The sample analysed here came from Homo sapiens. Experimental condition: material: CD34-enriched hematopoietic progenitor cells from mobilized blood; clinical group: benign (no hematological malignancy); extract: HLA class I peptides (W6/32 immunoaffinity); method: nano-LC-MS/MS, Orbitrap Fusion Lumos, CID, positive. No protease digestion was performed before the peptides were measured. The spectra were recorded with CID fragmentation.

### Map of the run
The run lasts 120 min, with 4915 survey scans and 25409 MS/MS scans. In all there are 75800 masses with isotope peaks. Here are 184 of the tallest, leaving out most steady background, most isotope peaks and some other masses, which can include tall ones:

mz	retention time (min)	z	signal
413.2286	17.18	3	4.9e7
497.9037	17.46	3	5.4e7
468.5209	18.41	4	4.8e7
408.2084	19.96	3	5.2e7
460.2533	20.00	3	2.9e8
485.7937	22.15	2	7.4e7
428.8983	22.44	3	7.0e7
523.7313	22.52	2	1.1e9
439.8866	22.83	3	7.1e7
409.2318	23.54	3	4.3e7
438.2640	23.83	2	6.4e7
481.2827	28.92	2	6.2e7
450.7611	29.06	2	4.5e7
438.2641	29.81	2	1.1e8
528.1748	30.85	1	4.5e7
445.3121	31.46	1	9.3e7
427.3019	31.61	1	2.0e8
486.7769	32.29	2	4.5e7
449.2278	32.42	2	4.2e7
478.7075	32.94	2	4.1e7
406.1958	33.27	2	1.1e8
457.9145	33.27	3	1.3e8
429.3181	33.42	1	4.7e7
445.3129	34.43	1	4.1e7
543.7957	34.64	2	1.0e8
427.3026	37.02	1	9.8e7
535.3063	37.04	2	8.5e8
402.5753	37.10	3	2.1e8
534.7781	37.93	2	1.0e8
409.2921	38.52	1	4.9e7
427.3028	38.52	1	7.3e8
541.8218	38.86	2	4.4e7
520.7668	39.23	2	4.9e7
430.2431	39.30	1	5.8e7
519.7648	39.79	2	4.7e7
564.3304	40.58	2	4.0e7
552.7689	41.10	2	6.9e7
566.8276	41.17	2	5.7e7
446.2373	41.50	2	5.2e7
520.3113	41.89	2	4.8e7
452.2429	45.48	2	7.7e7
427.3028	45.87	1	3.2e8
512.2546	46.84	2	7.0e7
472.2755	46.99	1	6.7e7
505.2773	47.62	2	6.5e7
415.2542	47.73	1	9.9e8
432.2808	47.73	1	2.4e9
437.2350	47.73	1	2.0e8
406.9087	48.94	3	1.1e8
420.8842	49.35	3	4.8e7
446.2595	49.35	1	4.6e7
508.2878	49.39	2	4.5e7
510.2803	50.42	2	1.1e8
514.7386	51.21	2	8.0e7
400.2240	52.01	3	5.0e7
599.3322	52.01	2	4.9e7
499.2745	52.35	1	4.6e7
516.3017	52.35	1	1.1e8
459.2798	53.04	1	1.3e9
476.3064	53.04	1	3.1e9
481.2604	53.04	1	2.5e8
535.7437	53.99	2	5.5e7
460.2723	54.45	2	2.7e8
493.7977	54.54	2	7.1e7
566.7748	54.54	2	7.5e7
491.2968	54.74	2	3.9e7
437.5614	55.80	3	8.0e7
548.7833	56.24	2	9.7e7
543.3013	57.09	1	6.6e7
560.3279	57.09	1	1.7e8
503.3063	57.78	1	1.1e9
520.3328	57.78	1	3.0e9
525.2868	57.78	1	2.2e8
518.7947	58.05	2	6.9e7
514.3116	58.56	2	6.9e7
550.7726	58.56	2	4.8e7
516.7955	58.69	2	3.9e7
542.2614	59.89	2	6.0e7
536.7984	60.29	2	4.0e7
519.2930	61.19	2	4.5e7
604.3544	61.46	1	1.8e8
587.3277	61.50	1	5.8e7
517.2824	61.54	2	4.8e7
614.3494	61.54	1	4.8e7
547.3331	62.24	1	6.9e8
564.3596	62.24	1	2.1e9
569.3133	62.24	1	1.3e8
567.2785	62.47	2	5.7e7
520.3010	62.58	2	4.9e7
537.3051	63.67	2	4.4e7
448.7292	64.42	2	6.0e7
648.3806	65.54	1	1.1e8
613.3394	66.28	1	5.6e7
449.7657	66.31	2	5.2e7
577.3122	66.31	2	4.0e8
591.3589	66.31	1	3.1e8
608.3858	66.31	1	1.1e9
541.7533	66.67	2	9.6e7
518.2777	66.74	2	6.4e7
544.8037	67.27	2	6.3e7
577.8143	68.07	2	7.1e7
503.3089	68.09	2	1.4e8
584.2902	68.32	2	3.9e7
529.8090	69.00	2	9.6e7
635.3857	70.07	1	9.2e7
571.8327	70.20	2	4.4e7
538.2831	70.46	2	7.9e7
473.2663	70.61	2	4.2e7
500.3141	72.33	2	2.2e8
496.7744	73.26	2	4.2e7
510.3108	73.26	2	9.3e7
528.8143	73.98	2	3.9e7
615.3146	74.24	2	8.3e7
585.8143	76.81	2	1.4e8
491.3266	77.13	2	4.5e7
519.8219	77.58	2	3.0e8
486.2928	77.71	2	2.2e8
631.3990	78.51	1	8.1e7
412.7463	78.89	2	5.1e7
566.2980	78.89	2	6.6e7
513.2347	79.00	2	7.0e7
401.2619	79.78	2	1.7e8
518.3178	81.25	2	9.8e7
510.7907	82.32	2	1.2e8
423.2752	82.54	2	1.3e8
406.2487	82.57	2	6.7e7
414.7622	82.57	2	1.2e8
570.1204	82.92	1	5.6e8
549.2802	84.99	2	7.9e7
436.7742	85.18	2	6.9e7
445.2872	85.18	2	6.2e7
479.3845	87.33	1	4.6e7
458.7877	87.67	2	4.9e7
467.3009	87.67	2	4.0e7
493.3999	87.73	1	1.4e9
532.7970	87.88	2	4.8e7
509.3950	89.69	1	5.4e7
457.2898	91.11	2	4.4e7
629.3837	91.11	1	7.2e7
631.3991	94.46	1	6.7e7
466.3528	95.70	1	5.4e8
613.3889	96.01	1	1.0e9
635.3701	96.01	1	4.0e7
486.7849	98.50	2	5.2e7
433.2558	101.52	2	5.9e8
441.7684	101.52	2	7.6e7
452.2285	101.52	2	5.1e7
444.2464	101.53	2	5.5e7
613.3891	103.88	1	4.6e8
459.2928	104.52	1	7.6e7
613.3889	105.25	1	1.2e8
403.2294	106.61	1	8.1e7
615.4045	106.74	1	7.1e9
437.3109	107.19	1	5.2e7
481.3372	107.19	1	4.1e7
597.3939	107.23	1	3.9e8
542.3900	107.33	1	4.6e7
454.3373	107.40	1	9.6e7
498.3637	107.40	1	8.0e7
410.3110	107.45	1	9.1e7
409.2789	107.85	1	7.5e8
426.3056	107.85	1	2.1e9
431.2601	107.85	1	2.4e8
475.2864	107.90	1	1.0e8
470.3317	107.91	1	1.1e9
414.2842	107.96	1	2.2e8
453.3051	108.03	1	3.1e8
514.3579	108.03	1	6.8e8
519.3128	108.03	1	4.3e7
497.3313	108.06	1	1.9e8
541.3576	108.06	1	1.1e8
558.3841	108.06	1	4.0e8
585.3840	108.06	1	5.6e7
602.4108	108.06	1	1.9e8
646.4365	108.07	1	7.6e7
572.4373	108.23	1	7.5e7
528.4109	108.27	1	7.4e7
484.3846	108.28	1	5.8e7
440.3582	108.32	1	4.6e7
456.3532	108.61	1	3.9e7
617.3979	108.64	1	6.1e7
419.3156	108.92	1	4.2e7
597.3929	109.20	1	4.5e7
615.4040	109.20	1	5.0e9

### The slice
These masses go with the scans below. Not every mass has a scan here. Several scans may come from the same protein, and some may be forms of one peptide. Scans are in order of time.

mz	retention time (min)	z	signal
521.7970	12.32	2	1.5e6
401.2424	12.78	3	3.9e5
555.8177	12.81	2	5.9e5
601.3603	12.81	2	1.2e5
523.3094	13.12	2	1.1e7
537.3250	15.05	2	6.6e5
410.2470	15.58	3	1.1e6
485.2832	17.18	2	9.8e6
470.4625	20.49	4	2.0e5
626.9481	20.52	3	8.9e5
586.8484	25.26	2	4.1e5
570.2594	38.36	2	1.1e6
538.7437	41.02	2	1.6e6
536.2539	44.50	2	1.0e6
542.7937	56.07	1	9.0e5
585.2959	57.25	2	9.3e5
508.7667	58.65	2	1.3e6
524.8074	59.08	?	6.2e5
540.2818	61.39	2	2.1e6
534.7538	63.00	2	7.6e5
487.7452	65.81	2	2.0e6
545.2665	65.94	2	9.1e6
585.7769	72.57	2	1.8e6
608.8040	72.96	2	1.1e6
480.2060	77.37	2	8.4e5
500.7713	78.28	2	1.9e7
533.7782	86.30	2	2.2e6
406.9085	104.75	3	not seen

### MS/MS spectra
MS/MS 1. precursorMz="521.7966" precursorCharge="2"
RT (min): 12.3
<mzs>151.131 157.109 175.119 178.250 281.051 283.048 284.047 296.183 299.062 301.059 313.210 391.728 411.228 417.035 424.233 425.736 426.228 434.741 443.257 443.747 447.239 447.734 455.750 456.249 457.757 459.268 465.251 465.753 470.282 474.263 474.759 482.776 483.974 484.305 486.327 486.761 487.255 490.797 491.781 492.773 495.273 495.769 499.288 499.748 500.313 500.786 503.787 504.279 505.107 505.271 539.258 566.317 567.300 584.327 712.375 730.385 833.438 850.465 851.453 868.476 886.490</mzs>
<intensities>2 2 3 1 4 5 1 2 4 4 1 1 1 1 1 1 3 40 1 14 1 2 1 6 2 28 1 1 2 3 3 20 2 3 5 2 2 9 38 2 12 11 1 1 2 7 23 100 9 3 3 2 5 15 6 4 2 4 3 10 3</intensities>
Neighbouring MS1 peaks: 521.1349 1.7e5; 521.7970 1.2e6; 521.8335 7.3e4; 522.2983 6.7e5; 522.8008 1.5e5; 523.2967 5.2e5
Best match: RRVGDGVQR
Confidence: 99%
From: Induced myeloid leukemia cell differentiation protein Mcl-1 (MCL1, Q07820)
Matched peaks: b8^2+ 434.741, y4 459.268, b5 584.327, y8^2+ 443.747, b8 868.476, y7-H2O 712.375, b5-NH3 567.300, b8-H2O 850.465, y7 730.385, b8-NH3 851.453, y1 175.119, b8-NH3^2+ 426.228, y8 886.490, b2-NH3 296.183, y1-H2O 157.109, b5-H2O 566.317, b2 313.210, b8-H2O^2+ 425.736

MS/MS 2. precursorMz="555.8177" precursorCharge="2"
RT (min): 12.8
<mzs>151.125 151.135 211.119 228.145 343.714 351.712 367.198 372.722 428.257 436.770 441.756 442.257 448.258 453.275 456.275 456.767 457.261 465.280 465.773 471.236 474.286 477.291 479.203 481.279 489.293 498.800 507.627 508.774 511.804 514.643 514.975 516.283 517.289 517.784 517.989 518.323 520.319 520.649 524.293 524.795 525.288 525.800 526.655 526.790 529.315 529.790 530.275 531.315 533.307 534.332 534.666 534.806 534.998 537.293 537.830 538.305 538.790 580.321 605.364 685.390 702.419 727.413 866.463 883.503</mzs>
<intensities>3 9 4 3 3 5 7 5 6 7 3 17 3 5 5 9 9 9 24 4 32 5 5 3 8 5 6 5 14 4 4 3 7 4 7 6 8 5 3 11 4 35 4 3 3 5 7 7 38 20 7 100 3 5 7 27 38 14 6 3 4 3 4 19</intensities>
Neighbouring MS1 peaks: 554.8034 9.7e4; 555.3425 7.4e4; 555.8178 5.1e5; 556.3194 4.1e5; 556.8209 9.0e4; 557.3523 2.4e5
Best match: ARFRGRKGY
Confidence: 99%
From: Cytochrome c oxidase assembly factor 5 (COA5, Q86WW8)
Matched peaks: y5 580.321, b8-NH3^2+ 456.767, b8^2+ 465.280, y3 367.198, b7^2+ 436.770, b4 531.315, b7-NH3^2+ 428.257, b8-H2O^2+ 456.275, b6^2+ 372.722, y7-NH3 866.463, b2-NH3 211.119, b6-NH3 727.413, b2 228.145

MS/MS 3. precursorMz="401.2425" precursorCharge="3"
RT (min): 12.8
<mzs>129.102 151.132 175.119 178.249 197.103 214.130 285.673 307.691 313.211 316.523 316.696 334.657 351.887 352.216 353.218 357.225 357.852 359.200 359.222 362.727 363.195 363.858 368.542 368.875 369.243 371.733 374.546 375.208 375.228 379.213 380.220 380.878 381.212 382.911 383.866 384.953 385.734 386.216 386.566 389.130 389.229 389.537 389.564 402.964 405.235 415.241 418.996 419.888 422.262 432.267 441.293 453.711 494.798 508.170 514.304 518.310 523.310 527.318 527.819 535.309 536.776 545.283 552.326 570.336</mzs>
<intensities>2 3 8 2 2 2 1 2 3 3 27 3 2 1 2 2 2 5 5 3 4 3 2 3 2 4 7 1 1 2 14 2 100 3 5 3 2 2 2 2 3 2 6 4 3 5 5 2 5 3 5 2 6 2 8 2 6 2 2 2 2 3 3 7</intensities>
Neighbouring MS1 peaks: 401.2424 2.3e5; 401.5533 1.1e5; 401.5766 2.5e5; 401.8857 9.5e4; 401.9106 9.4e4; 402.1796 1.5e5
Best match: GRVKESITRR
Confidence: 99%
From: Filamin-A (FLNA, P21333)
Matched peaks: y5^2+ 316.696, y1 175.119, b9^2+ 514.304, b5 570.336, y8^2+ 494.798, b4 441.293, y3-NH3 415.241, y3 432.267, y2-H2O 313.211, b5-H2O 552.326, b7^2+ 385.734, b2 214.130, y5-H2O^2+ 307.691, b2-NH3 197.103, b5^2+ 285.673

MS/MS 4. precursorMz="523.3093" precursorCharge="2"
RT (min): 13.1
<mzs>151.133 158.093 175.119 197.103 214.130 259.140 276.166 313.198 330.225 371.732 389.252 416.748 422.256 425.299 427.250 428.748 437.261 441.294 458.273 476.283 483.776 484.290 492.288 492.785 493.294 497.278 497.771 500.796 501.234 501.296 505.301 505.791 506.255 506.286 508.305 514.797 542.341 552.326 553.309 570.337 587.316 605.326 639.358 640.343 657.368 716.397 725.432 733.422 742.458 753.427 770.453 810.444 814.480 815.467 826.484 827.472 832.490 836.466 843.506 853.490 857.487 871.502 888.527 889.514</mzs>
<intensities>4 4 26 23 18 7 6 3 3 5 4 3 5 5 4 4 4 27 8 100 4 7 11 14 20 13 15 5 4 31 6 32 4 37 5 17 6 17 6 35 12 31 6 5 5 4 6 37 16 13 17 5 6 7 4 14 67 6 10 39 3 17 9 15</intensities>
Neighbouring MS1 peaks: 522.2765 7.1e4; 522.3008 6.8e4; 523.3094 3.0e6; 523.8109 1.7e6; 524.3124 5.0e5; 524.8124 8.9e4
Against scan 3, this peptide measures about 156.10 Da lighter. Recurring here: scan 3's b2, b4, b5 and y1. Moved by the same mass, divided by the ion's charge: scan 3's y3 to 276.166 (y2 here), y8^2+ to 416.748 (y7^2+ here).
Best match: GRVKESITR
Confidence: 99%
From: Filamin-A (FLNA, P21333) (or a close relative)
Matched peaks: y4 476.283, y7 832.490, b8-H2O 853.490, y6 733.422, b5 570.337, y5 605.326, b4 441.294, y1 175.119, b2-NH3 197.103, b2 214.130, b8 871.502, prec-NH3^2+ 514.797, b5-H2O 552.326, b7 770.453, a7 742.458, b7-NH3 753.427, y5-H2O 587.316, a8 843.506, y4-H2O 458.273, y7-NH3 815.467, y2-NH3 259.140, a5 542.341, y7-H2O 814.480, b6-H2O 639.358, y2 276.166, b5-NH3 553.309, b6-NH3 640.343, b6 657.368, b8-H2O^2+ 427.250, y3 389.252, y6-NH3 716.397, y1-NH3 158.093, b3 313.198, y7^2+ 416.748

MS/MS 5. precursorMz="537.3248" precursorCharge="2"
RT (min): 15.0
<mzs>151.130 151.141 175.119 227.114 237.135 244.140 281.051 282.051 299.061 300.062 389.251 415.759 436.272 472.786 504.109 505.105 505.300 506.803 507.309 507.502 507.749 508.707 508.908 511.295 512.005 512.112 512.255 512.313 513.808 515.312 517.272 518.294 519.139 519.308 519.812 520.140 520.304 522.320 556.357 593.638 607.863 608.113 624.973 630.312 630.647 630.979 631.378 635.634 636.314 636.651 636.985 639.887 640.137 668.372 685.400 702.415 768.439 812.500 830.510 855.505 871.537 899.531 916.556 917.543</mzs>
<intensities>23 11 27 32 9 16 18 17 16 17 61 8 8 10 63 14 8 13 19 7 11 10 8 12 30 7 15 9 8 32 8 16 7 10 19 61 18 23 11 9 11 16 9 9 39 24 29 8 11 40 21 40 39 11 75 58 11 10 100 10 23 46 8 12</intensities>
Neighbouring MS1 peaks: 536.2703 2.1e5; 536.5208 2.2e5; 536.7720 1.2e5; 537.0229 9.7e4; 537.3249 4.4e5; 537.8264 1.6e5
Best match: SRKALETLR
Confidence: 99%
From: Induced myeloid leukemia cell differentiation protein Mcl-1 (MCL1, Q07820)
Matched peaks: y7 830.510, b6 685.400, y3 389.251, y6 702.415, b8 899.531, b2-NH3 227.114, y5 631.378, y1 175.119, a8 871.537, y4 518.294, b2 244.140, b6-NH3 668.372, b5 556.357, b7-H2O 768.439, y7-H2O 812.500, y7^2+ 415.759

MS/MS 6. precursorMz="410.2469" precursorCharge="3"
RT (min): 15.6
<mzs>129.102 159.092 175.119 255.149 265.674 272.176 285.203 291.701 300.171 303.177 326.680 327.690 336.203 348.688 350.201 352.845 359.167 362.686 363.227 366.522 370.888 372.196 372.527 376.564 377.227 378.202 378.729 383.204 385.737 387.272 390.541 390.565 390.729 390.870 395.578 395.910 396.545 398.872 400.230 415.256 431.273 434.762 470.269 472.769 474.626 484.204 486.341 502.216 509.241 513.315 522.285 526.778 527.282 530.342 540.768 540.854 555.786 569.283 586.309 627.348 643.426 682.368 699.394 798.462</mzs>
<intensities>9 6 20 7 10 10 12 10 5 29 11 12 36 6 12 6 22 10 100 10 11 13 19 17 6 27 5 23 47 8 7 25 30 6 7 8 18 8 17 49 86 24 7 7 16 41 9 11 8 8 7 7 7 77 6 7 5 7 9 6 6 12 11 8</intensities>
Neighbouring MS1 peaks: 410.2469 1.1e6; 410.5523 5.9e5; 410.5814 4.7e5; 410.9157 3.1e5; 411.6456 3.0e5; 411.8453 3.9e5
Best match: KRDWLVKQR
Confidence: 99%
From: Induced myeloid leukemia cell differentiation protein Mcl-1 (MCL1, Q07820)
Matched peaks: y3 431.273, y4 530.342, y6^2+ 415.256, b6-H2O^2+ 390.729, y2 303.177, b3-NH3 383.204, y1 175.119, b3 400.230, b2 285.203, b5-NH3 682.368, b5^2+ 350.201, b5 699.394, y4^2+ 265.674, internal-WL-CO 272.176, b4 586.309, b6 798.462, y4-NH3 513.315, b4-NH3 569.283, y7^2+ 472.769, y5 643.426, W immonium 159.092, internal-WL 300.171

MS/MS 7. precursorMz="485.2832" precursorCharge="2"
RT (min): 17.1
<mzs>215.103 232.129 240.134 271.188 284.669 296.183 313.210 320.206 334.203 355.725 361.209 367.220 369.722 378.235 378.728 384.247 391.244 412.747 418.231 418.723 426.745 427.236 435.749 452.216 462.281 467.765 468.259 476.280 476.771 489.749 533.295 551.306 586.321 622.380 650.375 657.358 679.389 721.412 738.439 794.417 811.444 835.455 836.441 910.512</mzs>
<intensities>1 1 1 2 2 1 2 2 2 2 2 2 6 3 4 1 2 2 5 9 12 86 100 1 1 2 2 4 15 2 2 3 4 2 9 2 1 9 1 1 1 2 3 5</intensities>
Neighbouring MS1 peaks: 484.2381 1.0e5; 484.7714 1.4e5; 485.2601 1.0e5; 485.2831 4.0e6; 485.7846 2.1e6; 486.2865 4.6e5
Best match: RRAPSVANV
Confidence: 99%
From: Filamin-A (FLNA, P21333)
Matched peaks: prec-NH3^2+ 476.771, b8^2+ 426.745, b6-NH3 650.375, b7-NH3 721.412, b7^2+ 369.722, b8-NH3^2+ 418.231, prec-H2O^2+ 476.280, y6 586.321, b5-NH3 551.306, y7 657.358, b5^2+ 284.669, b2 313.210, b8-NH3 835.455, b6^2+ 334.203, b7-NH3^2+ 361.209, b3-NH3 367.220, b3 384.247, b7 738.439, y2 232.129, b2-NH3 296.183, y2-NH3 215.103

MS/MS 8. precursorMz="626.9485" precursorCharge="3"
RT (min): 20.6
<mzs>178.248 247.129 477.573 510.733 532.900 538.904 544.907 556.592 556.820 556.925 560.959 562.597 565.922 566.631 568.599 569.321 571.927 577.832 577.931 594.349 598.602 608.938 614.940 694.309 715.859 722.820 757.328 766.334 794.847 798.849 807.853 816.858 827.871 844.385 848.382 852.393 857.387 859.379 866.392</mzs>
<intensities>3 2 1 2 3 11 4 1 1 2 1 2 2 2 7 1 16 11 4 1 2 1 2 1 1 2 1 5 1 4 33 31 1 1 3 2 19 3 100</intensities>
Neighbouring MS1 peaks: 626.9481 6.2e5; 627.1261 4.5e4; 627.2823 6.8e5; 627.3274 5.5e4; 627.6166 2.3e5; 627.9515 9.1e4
Best match: SHKSYSCQVTHEGSTVE
Confidence: 90%
From: Immunoglobulin lambda constant 3 (IGLC3, P0DOY3)
Matched peaks: b16^2+ 866.392, b15-H2O^2+ 807.853, b15^2+ 816.858, b16-H2O^2+ 857.387, b14^2+ 766.334, y8 859.379, b9^2+ 510.733, y2 247.129, b13^2+ 722.820, b12^2+ 694.309, b14-H2O^2+ 757.328, y15^2+ 827.871

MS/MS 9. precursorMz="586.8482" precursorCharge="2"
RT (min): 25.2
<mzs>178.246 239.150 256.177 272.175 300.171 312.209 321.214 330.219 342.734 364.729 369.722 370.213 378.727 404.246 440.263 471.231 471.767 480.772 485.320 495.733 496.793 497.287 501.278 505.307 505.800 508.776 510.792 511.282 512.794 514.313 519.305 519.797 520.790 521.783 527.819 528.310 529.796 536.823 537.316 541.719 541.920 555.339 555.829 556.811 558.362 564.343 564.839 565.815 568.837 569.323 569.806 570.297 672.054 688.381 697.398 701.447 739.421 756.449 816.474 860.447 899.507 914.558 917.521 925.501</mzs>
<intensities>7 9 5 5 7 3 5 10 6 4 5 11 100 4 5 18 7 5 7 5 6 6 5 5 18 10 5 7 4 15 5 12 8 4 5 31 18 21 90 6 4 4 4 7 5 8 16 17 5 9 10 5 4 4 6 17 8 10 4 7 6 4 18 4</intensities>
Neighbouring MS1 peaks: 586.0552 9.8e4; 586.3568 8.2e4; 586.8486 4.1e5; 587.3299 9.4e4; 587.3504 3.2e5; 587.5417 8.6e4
Best match: VRTKRDWLV
Confidence: 99%
From: Induced myeloid leukemia cell differentiation protein Mcl-1 (MCL1, Q07820)
Matched peaks: b6^2+ 378.727, y8^2+ 537.316, b8^2+ 528.310, y7 917.521, b8-NH3^2+ 519.797, b6-NH3^2+ 370.213, b6 756.449, b2-NH3 239.150, b6-NH3 739.421, b4 485.320, b7^2+ 471.767, internal-WL 300.171, y7-H2O 899.507, b5^2+ 321.214, b8-H2O^2+ 519.305, b6-H2O^2+ 369.722, internal-WL-CO 272.175, b2 256.177, internal-TKRD 501.278, y6 816.474, y5 688.381, b7-NH3 925.501, b5-H2O^2+ 312.209

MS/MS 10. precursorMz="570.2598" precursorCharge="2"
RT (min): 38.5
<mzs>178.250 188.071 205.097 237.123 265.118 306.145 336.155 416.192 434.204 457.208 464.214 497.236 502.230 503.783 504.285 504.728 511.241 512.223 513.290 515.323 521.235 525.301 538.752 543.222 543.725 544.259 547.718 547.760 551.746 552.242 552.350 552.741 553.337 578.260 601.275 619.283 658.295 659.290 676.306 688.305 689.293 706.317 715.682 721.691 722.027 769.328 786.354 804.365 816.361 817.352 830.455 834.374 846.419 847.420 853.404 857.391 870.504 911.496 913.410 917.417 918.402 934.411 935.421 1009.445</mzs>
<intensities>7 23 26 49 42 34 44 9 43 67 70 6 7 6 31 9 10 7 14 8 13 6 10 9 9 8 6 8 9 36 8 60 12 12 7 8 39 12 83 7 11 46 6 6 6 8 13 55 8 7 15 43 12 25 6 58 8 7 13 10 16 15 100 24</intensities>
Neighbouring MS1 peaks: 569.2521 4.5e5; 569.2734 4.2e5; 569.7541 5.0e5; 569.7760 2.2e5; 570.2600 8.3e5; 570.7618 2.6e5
Best match: TYAQGGQQTW
Confidence: 99%
From: Filamin-A (FLNA, P21333)
Matched peaks: b9 935.421, y6 676.306, b4 464.214, y8-H2O 857.391, y7 804.365, a2 237.123, b7 706.317, b3 336.155, y3 434.204, b8 834.374, b2 265.118, y6-H2O 658.295, y2 306.145, y1 205.097, b9-NH3 918.402, y7-H2O 786.354, b5 521.235, b6 578.260, b7-NH3 689.293, b9-H2O 917.417, y3-H2O 416.192, b8-H2O 816.361, y5 619.283, b7-H2O 688.305, b8-NH3 817.352, y5-H2O 601.275

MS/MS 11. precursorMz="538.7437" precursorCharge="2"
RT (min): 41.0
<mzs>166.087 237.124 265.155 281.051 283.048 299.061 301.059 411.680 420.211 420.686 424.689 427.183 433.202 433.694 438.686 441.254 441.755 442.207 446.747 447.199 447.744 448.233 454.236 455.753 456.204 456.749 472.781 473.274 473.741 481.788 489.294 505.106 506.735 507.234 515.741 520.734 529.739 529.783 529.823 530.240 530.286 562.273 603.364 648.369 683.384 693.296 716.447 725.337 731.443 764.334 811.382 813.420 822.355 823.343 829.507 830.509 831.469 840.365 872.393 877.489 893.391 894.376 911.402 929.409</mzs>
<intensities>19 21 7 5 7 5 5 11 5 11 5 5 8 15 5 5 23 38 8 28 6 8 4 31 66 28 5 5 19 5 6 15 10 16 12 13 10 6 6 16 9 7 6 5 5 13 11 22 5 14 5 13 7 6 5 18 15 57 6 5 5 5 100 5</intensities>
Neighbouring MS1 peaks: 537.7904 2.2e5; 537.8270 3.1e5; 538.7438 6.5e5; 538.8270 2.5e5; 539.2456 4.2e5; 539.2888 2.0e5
Best match: FGSRNYDAF
Confidence: 99%
From: DBIRD complex subunit ZNF326 (ZNF326, Q5BKZ1)
Matched peaks: b8 911.402, b8^2+ 456.204, b7 840.365, b8-H2O^2+ 447.199, b6 725.337, y2 237.124, y1 166.087, b7-H2O^2+ 411.680, b7^2+ 420.686, prec-H2O^2+ 529.739, b4 448.233, b5 562.273, b7-H2O 822.355, y7 872.393, b7-NH3 823.343, b8-NH3 894.376, y8 929.409, b8-H2O 893.391

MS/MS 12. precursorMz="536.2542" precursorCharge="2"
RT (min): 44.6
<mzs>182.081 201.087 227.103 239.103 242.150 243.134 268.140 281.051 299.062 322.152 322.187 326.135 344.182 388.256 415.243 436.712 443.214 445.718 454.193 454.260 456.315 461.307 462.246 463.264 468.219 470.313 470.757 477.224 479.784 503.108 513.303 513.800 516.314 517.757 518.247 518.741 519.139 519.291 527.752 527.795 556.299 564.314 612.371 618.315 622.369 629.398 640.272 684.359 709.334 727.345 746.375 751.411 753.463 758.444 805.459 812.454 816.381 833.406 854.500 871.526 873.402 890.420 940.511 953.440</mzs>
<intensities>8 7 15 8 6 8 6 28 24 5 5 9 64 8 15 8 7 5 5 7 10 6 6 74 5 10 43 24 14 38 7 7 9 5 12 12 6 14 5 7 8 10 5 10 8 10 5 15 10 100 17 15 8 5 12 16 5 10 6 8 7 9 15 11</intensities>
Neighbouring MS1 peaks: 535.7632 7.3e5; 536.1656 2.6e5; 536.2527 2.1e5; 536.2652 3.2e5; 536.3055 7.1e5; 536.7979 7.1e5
Best match: QRFWGASGY
Confidence: 90%
From: Fatty acid hydroxylase domain-containing protein 2 (FAXDC2, Q96IV6)
Matched peaks: b6 746.375, b7 833.406, b4 618.315, y3 326.135, b8 890.420, y1 182.081, b8-H2O^2+ 436.712, y2 239.103, b8-NH3 873.402, b2-NH3 268.140, b8^2+ 445.718, b7-NH3 816.381, y5 454.193, y6 640.272
Likely co-fragmented peptide: AELELQKQL (2+), giving b2 201.087, y3 388.256, b4 443.214, y4 516.314, b5 556.299, y5 629.398, b6 684.359, y6 758.444, b7 812.454, y7 871.526, b8 940.511

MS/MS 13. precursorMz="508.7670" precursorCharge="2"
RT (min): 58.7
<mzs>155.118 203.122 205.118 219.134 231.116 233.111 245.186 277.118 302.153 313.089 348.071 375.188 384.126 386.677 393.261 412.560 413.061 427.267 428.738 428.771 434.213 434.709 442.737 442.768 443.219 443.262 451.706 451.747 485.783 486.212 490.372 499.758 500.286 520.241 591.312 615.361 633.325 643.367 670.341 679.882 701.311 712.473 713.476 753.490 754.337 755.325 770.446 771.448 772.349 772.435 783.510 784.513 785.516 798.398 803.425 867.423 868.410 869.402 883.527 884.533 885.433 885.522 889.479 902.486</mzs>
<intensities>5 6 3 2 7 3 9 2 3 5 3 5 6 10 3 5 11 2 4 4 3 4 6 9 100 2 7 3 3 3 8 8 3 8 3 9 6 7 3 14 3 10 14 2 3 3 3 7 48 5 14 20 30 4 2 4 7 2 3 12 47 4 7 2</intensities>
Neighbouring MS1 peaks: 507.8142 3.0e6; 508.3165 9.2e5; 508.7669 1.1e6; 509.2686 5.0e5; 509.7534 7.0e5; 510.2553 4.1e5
Best match: QLDETNALL
Confidence: 85%
Next best: AEIENLQSL, 10%
Another sequence also explains some of the peaks.
Matched peaks for the leading candidate: b7 772.349, b8 885.433, y2 245.186, prec-H2O^2+ 499.758, b8-NH3 868.410, b8-H2O 867.423, b7-NH3 755.325, b6 701.311, b7-H2O 754.337

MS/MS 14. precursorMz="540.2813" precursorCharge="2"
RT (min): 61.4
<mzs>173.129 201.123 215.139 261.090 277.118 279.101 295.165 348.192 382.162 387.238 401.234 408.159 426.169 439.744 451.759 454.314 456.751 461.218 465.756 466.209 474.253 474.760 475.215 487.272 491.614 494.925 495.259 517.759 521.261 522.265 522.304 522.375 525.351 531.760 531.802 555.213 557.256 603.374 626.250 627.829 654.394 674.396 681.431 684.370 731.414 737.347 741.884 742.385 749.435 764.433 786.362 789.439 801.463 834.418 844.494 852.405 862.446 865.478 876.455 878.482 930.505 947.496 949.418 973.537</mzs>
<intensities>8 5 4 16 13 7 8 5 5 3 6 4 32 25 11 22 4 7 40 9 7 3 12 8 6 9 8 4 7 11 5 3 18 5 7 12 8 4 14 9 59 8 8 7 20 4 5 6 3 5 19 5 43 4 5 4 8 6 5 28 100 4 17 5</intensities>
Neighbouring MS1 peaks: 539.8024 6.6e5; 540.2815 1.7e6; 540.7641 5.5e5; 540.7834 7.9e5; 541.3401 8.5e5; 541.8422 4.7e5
Best match: ARILAEFEM
Confidence: 99%
From: Bargin (BARGIN, Q6ZT62) (or a close relative)
Matched peaks: b8 930.505, b6 654.394, b7 801.463, b8^2+ 465.756, y3 426.169, b4 454.314, b5 525.351, y2-H2O 261.090, y5 626.250, internal-EF 277.118, y4 555.213, y2 279.101, b7^2+ 401.234, y3-H2O 408.159, b8-H2O^2+ 456.751

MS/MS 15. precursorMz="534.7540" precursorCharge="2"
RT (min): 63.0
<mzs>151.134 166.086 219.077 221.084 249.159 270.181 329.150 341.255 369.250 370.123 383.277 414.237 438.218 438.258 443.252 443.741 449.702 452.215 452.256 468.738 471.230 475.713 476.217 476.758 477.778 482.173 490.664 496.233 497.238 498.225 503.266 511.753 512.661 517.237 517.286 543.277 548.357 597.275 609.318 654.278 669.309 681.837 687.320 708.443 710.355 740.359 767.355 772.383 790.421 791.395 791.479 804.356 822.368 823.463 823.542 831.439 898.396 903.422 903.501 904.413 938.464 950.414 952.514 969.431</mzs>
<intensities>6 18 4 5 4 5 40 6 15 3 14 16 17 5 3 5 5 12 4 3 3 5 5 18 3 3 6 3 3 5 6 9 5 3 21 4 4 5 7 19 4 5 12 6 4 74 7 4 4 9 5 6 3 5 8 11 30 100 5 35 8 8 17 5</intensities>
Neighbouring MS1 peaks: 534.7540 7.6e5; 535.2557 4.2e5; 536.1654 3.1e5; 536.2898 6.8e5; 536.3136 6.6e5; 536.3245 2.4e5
Best match: VAMGHIMYF
Confidence: 99%
From: Ferroportin (SLC40A1, Q9NP59)
Matched peaks: b8 903.422, b7 740.359, y2 329.150, y7 898.396, y1 166.086, b8^2+ 452.215, b6 609.318, y6 767.355, y7^2+ 449.702, y8 969.431, b5 496.233

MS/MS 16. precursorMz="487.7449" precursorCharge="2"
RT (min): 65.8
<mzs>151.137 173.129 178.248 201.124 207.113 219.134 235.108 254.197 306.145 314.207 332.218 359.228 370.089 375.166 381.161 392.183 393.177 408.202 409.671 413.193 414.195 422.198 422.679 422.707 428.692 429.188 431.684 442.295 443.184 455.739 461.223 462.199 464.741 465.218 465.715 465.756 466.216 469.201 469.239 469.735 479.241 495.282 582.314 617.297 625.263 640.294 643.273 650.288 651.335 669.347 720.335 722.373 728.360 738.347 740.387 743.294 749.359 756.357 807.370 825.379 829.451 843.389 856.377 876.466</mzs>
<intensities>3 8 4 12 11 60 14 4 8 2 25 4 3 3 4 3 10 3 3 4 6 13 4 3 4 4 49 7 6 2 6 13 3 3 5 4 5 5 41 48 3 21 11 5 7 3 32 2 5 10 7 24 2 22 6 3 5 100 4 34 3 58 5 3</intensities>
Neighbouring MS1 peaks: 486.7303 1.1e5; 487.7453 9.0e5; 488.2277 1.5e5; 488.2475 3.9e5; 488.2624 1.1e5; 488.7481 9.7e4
Best match: YAASSYLSL
Confidence: 99%
From: Immunoglobulin lambda constant 3 (IGLC3, P0DOY3) (or a close relative)
Matched peaks: b7 756.357, y2 219.134, b8 843.389, b8-H2O 825.379, b6 643.273, y3 332.218, y7-H2O 722.373, b7-H2O 738.347, y4 495.282, b2 235.108, b5-H2O 462.199, y2-H2O 201.124, y5 582.314, a2 207.113, y6 669.347, b4 393.177, b3 306.145, b6-H2O 625.263, y7 740.387, y6-H2O 651.335, b4-H2O 375.166, a7 728.360, y3-H2O 314.207

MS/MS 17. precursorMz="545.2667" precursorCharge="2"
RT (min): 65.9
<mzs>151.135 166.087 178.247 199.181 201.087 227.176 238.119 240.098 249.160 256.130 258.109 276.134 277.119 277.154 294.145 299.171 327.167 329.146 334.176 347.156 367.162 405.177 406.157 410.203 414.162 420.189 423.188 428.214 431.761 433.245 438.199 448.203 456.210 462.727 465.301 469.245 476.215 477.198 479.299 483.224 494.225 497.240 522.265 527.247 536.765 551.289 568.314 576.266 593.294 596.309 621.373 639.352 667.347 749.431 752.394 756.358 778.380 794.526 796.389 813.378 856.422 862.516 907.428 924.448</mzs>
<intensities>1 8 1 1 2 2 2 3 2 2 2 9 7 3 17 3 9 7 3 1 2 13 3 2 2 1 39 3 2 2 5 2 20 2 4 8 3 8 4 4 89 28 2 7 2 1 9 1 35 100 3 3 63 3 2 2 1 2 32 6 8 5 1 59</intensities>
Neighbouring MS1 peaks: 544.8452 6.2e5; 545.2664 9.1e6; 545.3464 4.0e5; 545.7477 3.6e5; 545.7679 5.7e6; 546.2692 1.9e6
Best match: IYGYVAEQF
Confidence: 99%
From: Signal peptidase complex subunit 1 (SPCS1, Q9Y6A9)
Matched peaks: b5 596.309, y4 494.225, b6 667.347, b8 924.448, y3 423.188, y5 593.294, b7 796.389, b4 497.240, y2 294.145, y3-H2O 405.177, a5 568.314, y2-H2O 276.134, y1 166.087, a4 469.245, y4-NH3 477.198, internal-AEQ 329.146, y2-NH3 277.119, y7 813.378, internal-YGYV 483.224, y4-H2O 476.215, internal-EQ-H2O 240.098, internal-VAEQ 428.214, y3-NH3 406.157, a6 639.352, b3 334.176, b2 277.154, a2 249.160, y6 756.358, internal-EQ 258.109, internal-AE 201.087, b8-NH3 907.428, y5-NH3 576.266, b7-H2O 778.380
Likely co-fragmented peptide: ILLQGRLYL (2+), giving b2 227.176, y5 621.373, y6 749.431, b7 794.526, y7 862.516

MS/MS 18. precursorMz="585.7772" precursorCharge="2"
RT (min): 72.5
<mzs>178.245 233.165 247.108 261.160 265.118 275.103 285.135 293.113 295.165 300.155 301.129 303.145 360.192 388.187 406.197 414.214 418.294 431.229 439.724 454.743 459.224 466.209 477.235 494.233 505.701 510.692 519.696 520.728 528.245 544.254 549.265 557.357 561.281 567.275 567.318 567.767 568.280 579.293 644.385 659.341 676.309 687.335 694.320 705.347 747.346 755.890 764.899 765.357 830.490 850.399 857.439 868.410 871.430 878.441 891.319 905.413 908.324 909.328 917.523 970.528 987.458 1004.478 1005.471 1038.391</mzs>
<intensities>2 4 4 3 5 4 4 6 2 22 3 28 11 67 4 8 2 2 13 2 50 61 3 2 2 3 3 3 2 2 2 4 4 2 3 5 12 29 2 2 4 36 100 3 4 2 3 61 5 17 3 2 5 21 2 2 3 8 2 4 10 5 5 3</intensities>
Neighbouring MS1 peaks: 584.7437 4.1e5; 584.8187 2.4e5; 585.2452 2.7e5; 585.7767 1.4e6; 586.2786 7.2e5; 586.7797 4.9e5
Best match: EYLADLYHF
Confidence: 99%
From: Bargin (BARGIN, Q6ZT62) (or a close relative)
Matched peaks: y5 694.320, b3-H2O 388.187, y6 765.357, y3 466.209, b4-H2O 459.224, b6-H2O 687.335, y4 579.293, y2 303.145, internal-LAD 300.155, y7 878.441, b7-H2O 850.399, y7^2+ 439.724, b8-H2O 987.458, internal-LYH 414.214, b2 293.113, b8 1005.471, a2 265.118, y2-H2O 285.135, y5-H2O 676.309, y6-H2O 747.346, b2-H2O 275.103, b3 406.197, y4-H2O 561.281, internal-YH 301.129, b6 705.347, b4 477.235, b8-H2O^2+ 494.233, b7 868.410

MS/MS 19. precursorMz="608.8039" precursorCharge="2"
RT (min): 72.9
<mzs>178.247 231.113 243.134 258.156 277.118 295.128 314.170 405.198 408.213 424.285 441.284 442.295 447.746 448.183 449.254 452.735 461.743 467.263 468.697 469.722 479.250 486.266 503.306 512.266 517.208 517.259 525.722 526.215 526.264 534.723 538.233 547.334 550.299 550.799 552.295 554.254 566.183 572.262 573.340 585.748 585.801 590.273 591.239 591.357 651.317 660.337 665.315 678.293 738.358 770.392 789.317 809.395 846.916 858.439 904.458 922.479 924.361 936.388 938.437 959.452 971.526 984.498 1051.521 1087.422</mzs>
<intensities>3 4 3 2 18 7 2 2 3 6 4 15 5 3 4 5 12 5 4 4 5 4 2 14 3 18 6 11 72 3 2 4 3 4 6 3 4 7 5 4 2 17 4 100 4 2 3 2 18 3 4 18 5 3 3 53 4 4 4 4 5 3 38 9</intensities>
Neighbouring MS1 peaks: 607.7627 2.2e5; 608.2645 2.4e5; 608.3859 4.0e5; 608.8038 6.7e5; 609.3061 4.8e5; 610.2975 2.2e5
Best match: TRFFGEALEF
Confidence: 99%
From: Zinc finger protein 592 (ZNF592, Q92610)
Matched peaks: b9^2+ 526.264, b8 922.479, b9 1051.521, b7 809.395, y2-H2O 277.118, b9-H2O^2+ 517.259, b6 738.358, b8^2+ 461.743, y2 295.128, b4 552.295, b8-H2O^2+ 452.735, y4 479.250, y8 959.452, y6 665.315, internal-LE 243.134, y3 408.213, b7^2+ 405.198, internal-EAL 314.170, b2 258.156

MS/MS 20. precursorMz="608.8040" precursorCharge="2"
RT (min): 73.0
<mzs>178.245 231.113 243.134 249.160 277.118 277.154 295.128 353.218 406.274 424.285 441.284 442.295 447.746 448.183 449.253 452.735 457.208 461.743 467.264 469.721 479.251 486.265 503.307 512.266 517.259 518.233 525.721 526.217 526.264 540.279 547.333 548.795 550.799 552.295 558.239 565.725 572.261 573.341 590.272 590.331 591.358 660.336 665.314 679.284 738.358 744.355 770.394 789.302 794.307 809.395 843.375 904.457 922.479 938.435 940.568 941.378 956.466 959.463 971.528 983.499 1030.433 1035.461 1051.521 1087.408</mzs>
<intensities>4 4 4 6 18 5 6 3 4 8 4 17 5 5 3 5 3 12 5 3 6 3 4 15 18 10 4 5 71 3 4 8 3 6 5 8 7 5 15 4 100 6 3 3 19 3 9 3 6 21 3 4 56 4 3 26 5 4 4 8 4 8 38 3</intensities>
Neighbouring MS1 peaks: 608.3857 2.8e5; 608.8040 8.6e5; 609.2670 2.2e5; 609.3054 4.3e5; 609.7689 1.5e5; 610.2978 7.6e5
Same precursor as scan 19 and at about the same time. The peaks in common include that scan's b7, b8, b8^2+, b9, b9^2+, y2, y4 and y6.
Best match: TRFFGEALEF
Confidence: 99%
From: Zinc finger protein 592 (ZNF592, Q92610)
Matched peaks: b9^2+ 526.264, b8 922.479, b9 1051.521, b7 809.395, b6 738.358, y2-H2O 277.118, b9-H2O^2+ 517.259, b8^2+ 461.743, y2 295.128, b4 552.295, y4 479.251, b8-H2O^2+ 452.735, internal-LE 243.134, y6 665.314

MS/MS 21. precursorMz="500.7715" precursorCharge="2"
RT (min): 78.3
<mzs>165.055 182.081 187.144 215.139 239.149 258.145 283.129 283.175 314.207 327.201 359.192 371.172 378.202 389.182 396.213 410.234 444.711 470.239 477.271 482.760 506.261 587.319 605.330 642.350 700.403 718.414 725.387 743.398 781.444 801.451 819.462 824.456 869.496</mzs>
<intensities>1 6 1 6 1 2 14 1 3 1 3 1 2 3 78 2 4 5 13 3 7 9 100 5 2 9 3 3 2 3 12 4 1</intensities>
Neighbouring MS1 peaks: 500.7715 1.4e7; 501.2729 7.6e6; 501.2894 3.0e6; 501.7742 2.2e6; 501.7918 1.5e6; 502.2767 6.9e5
Best match: SAVTFVLTY
Confidence: 99%
From: SH2 domain-containing protein 2A (SH2D2A, Q9NP31)
Matched peaks: b6 605.330, y3 396.213, y2 283.129, y4-H2O 477.271, b8 819.462, b7 718.414, b6-H2O 587.319, b5 506.261, internal-LT 215.139, y1 182.081, y5 642.350, y7-H2O 824.456, y6 743.398, b4 359.192, b8-H2O 801.451, y6-H2O 725.387, internal-VLT 314.207, y3-H2O 378.202, b3 258.145, b7-H2O 700.403, internal-LT-CO 187.144

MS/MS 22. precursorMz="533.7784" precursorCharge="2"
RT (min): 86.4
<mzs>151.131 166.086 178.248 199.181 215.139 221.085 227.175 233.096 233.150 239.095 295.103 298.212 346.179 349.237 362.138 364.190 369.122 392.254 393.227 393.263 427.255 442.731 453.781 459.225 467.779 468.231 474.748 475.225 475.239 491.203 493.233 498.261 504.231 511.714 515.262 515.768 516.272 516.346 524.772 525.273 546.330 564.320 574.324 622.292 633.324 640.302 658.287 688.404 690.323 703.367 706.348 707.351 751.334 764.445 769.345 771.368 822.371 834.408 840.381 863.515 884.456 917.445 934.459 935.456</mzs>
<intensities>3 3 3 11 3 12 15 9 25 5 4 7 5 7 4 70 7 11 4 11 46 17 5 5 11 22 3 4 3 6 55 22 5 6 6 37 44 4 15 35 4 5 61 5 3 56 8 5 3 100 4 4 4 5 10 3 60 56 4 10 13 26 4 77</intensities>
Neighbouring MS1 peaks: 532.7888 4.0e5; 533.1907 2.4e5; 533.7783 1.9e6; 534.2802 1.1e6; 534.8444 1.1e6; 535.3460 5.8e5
Best match: ILAEFEMTL
Confidence: 99%
From: Bargin (BARGIN, Q6ZT62) (or a close relative)
Matched peaks: b6 703.367, b8 935.456, y3 364.190, b5 574.324, y7-H2O 822.371, y5 640.302, b7 834.408, y4 493.233, b4 427.255, b8-H2O 917.445, y2 233.150, b2 227.175, prec-H2O^2+ 524.772, a2 199.181, y6 769.345, internal-MT 233.096, b3 298.212, y5-H2O 622.292, y3-H2O 346.179, y6-H2O 751.334, y7 840.381, y4-H2O 475.225, internal-EMT 362.138, a5 546.330, y2-H2O 215.139

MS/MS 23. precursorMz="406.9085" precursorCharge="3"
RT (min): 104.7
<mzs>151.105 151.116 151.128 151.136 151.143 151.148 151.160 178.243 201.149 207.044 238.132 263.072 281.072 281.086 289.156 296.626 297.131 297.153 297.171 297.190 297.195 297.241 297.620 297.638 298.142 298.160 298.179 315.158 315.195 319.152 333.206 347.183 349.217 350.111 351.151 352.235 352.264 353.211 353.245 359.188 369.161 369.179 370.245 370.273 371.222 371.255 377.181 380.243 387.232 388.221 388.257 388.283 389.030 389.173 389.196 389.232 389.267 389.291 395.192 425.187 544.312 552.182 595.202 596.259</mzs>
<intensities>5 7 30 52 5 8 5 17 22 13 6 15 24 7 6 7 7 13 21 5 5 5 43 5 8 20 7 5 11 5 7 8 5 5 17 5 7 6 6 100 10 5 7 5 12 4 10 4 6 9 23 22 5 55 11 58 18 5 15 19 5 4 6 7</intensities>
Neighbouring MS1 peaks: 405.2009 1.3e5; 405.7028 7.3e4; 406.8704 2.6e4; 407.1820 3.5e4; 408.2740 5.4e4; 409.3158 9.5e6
Best match: no peptide assigned

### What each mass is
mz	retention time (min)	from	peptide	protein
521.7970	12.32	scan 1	RRVGDGVQR	MCL1
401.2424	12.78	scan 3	GRVKESITRR	FLNA
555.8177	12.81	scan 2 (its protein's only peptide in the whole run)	ARFRGRKGY	COA5 (rests on one peptide)
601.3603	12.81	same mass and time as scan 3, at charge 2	GRVKESITRR	FLNA
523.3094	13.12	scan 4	GRVKESITR	FLNA (or a close relative)
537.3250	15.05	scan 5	SRKALETLR	MCL1
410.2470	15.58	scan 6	KRDWLVKQR	MCL1
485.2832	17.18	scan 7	RRAPSVANV	FLNA
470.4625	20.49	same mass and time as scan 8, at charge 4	SHKSYSCQVTHEGSTVE	IGLC3
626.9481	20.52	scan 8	SHKSYSCQVTHEGSTVE	IGLC3
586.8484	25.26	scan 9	VRTKRDWLV	MCL1
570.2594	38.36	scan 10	TYAQGGQQTW	FLNA
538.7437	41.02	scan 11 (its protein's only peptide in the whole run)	FGSRNYDAF	ZNF326 (rests on one peptide)
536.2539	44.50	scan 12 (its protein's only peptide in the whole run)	QRFWGASGY	FAXDC2 (rests on one peptide)
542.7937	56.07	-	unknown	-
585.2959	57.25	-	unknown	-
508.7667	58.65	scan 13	QLDETNALL	-
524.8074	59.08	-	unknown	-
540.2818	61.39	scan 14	ARILAEFEM	BARGIN (or a close relative)
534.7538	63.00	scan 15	VAMGHIMYF	SLC40A1
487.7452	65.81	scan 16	YAASSYLSL	IGLC3 (or a close relative)
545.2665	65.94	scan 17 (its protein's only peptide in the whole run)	IYGYVAEQF	SPCS1 (rests on one peptide)
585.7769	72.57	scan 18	EYLADLYHF	BARGIN (or a close relative)
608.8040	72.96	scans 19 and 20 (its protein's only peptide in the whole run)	TRFFGEALEF	ZNF592 (rests on one peptide)
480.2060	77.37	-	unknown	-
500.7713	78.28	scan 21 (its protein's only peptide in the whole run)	SAVTFVLTY	SH2D2A (rests on one peptide)
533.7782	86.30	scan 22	ILAEFEMTL	BARGIN (or a close relative)
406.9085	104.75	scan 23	unknown	-

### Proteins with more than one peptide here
- Scans 1, 5, 6 and 9: 4 peptides of Induced myeloid leukemia cell differentiation protein Mcl-1 (MCL1, Q07820). These scans cover residues 206-222 and 299-310 of its 350 residues.
- Scans 3, 4, 7 and 10: 4 peptides of Filamin-A (FLNA, P21333). These scans cover residues 1762-1771 and 2138-2156 of its 2647 residues. 1 of the peptides could also come from a close relative.
- Scans 8 and 16: 2 peptides of Immunoglobulin lambda constant 3 (IGLC3, P0DOY3). These scans cover residues 66-74 and 81-97 of its 106 residues. 1 of the peptides could also come from a close relative.
- Scans 14, 18 and 22: 3 peptides of Bargin (BARGIN, Q6ZT62). These scans cover residues 117-127 and 216-224 of its 677 residues. Each could also come from a close relative.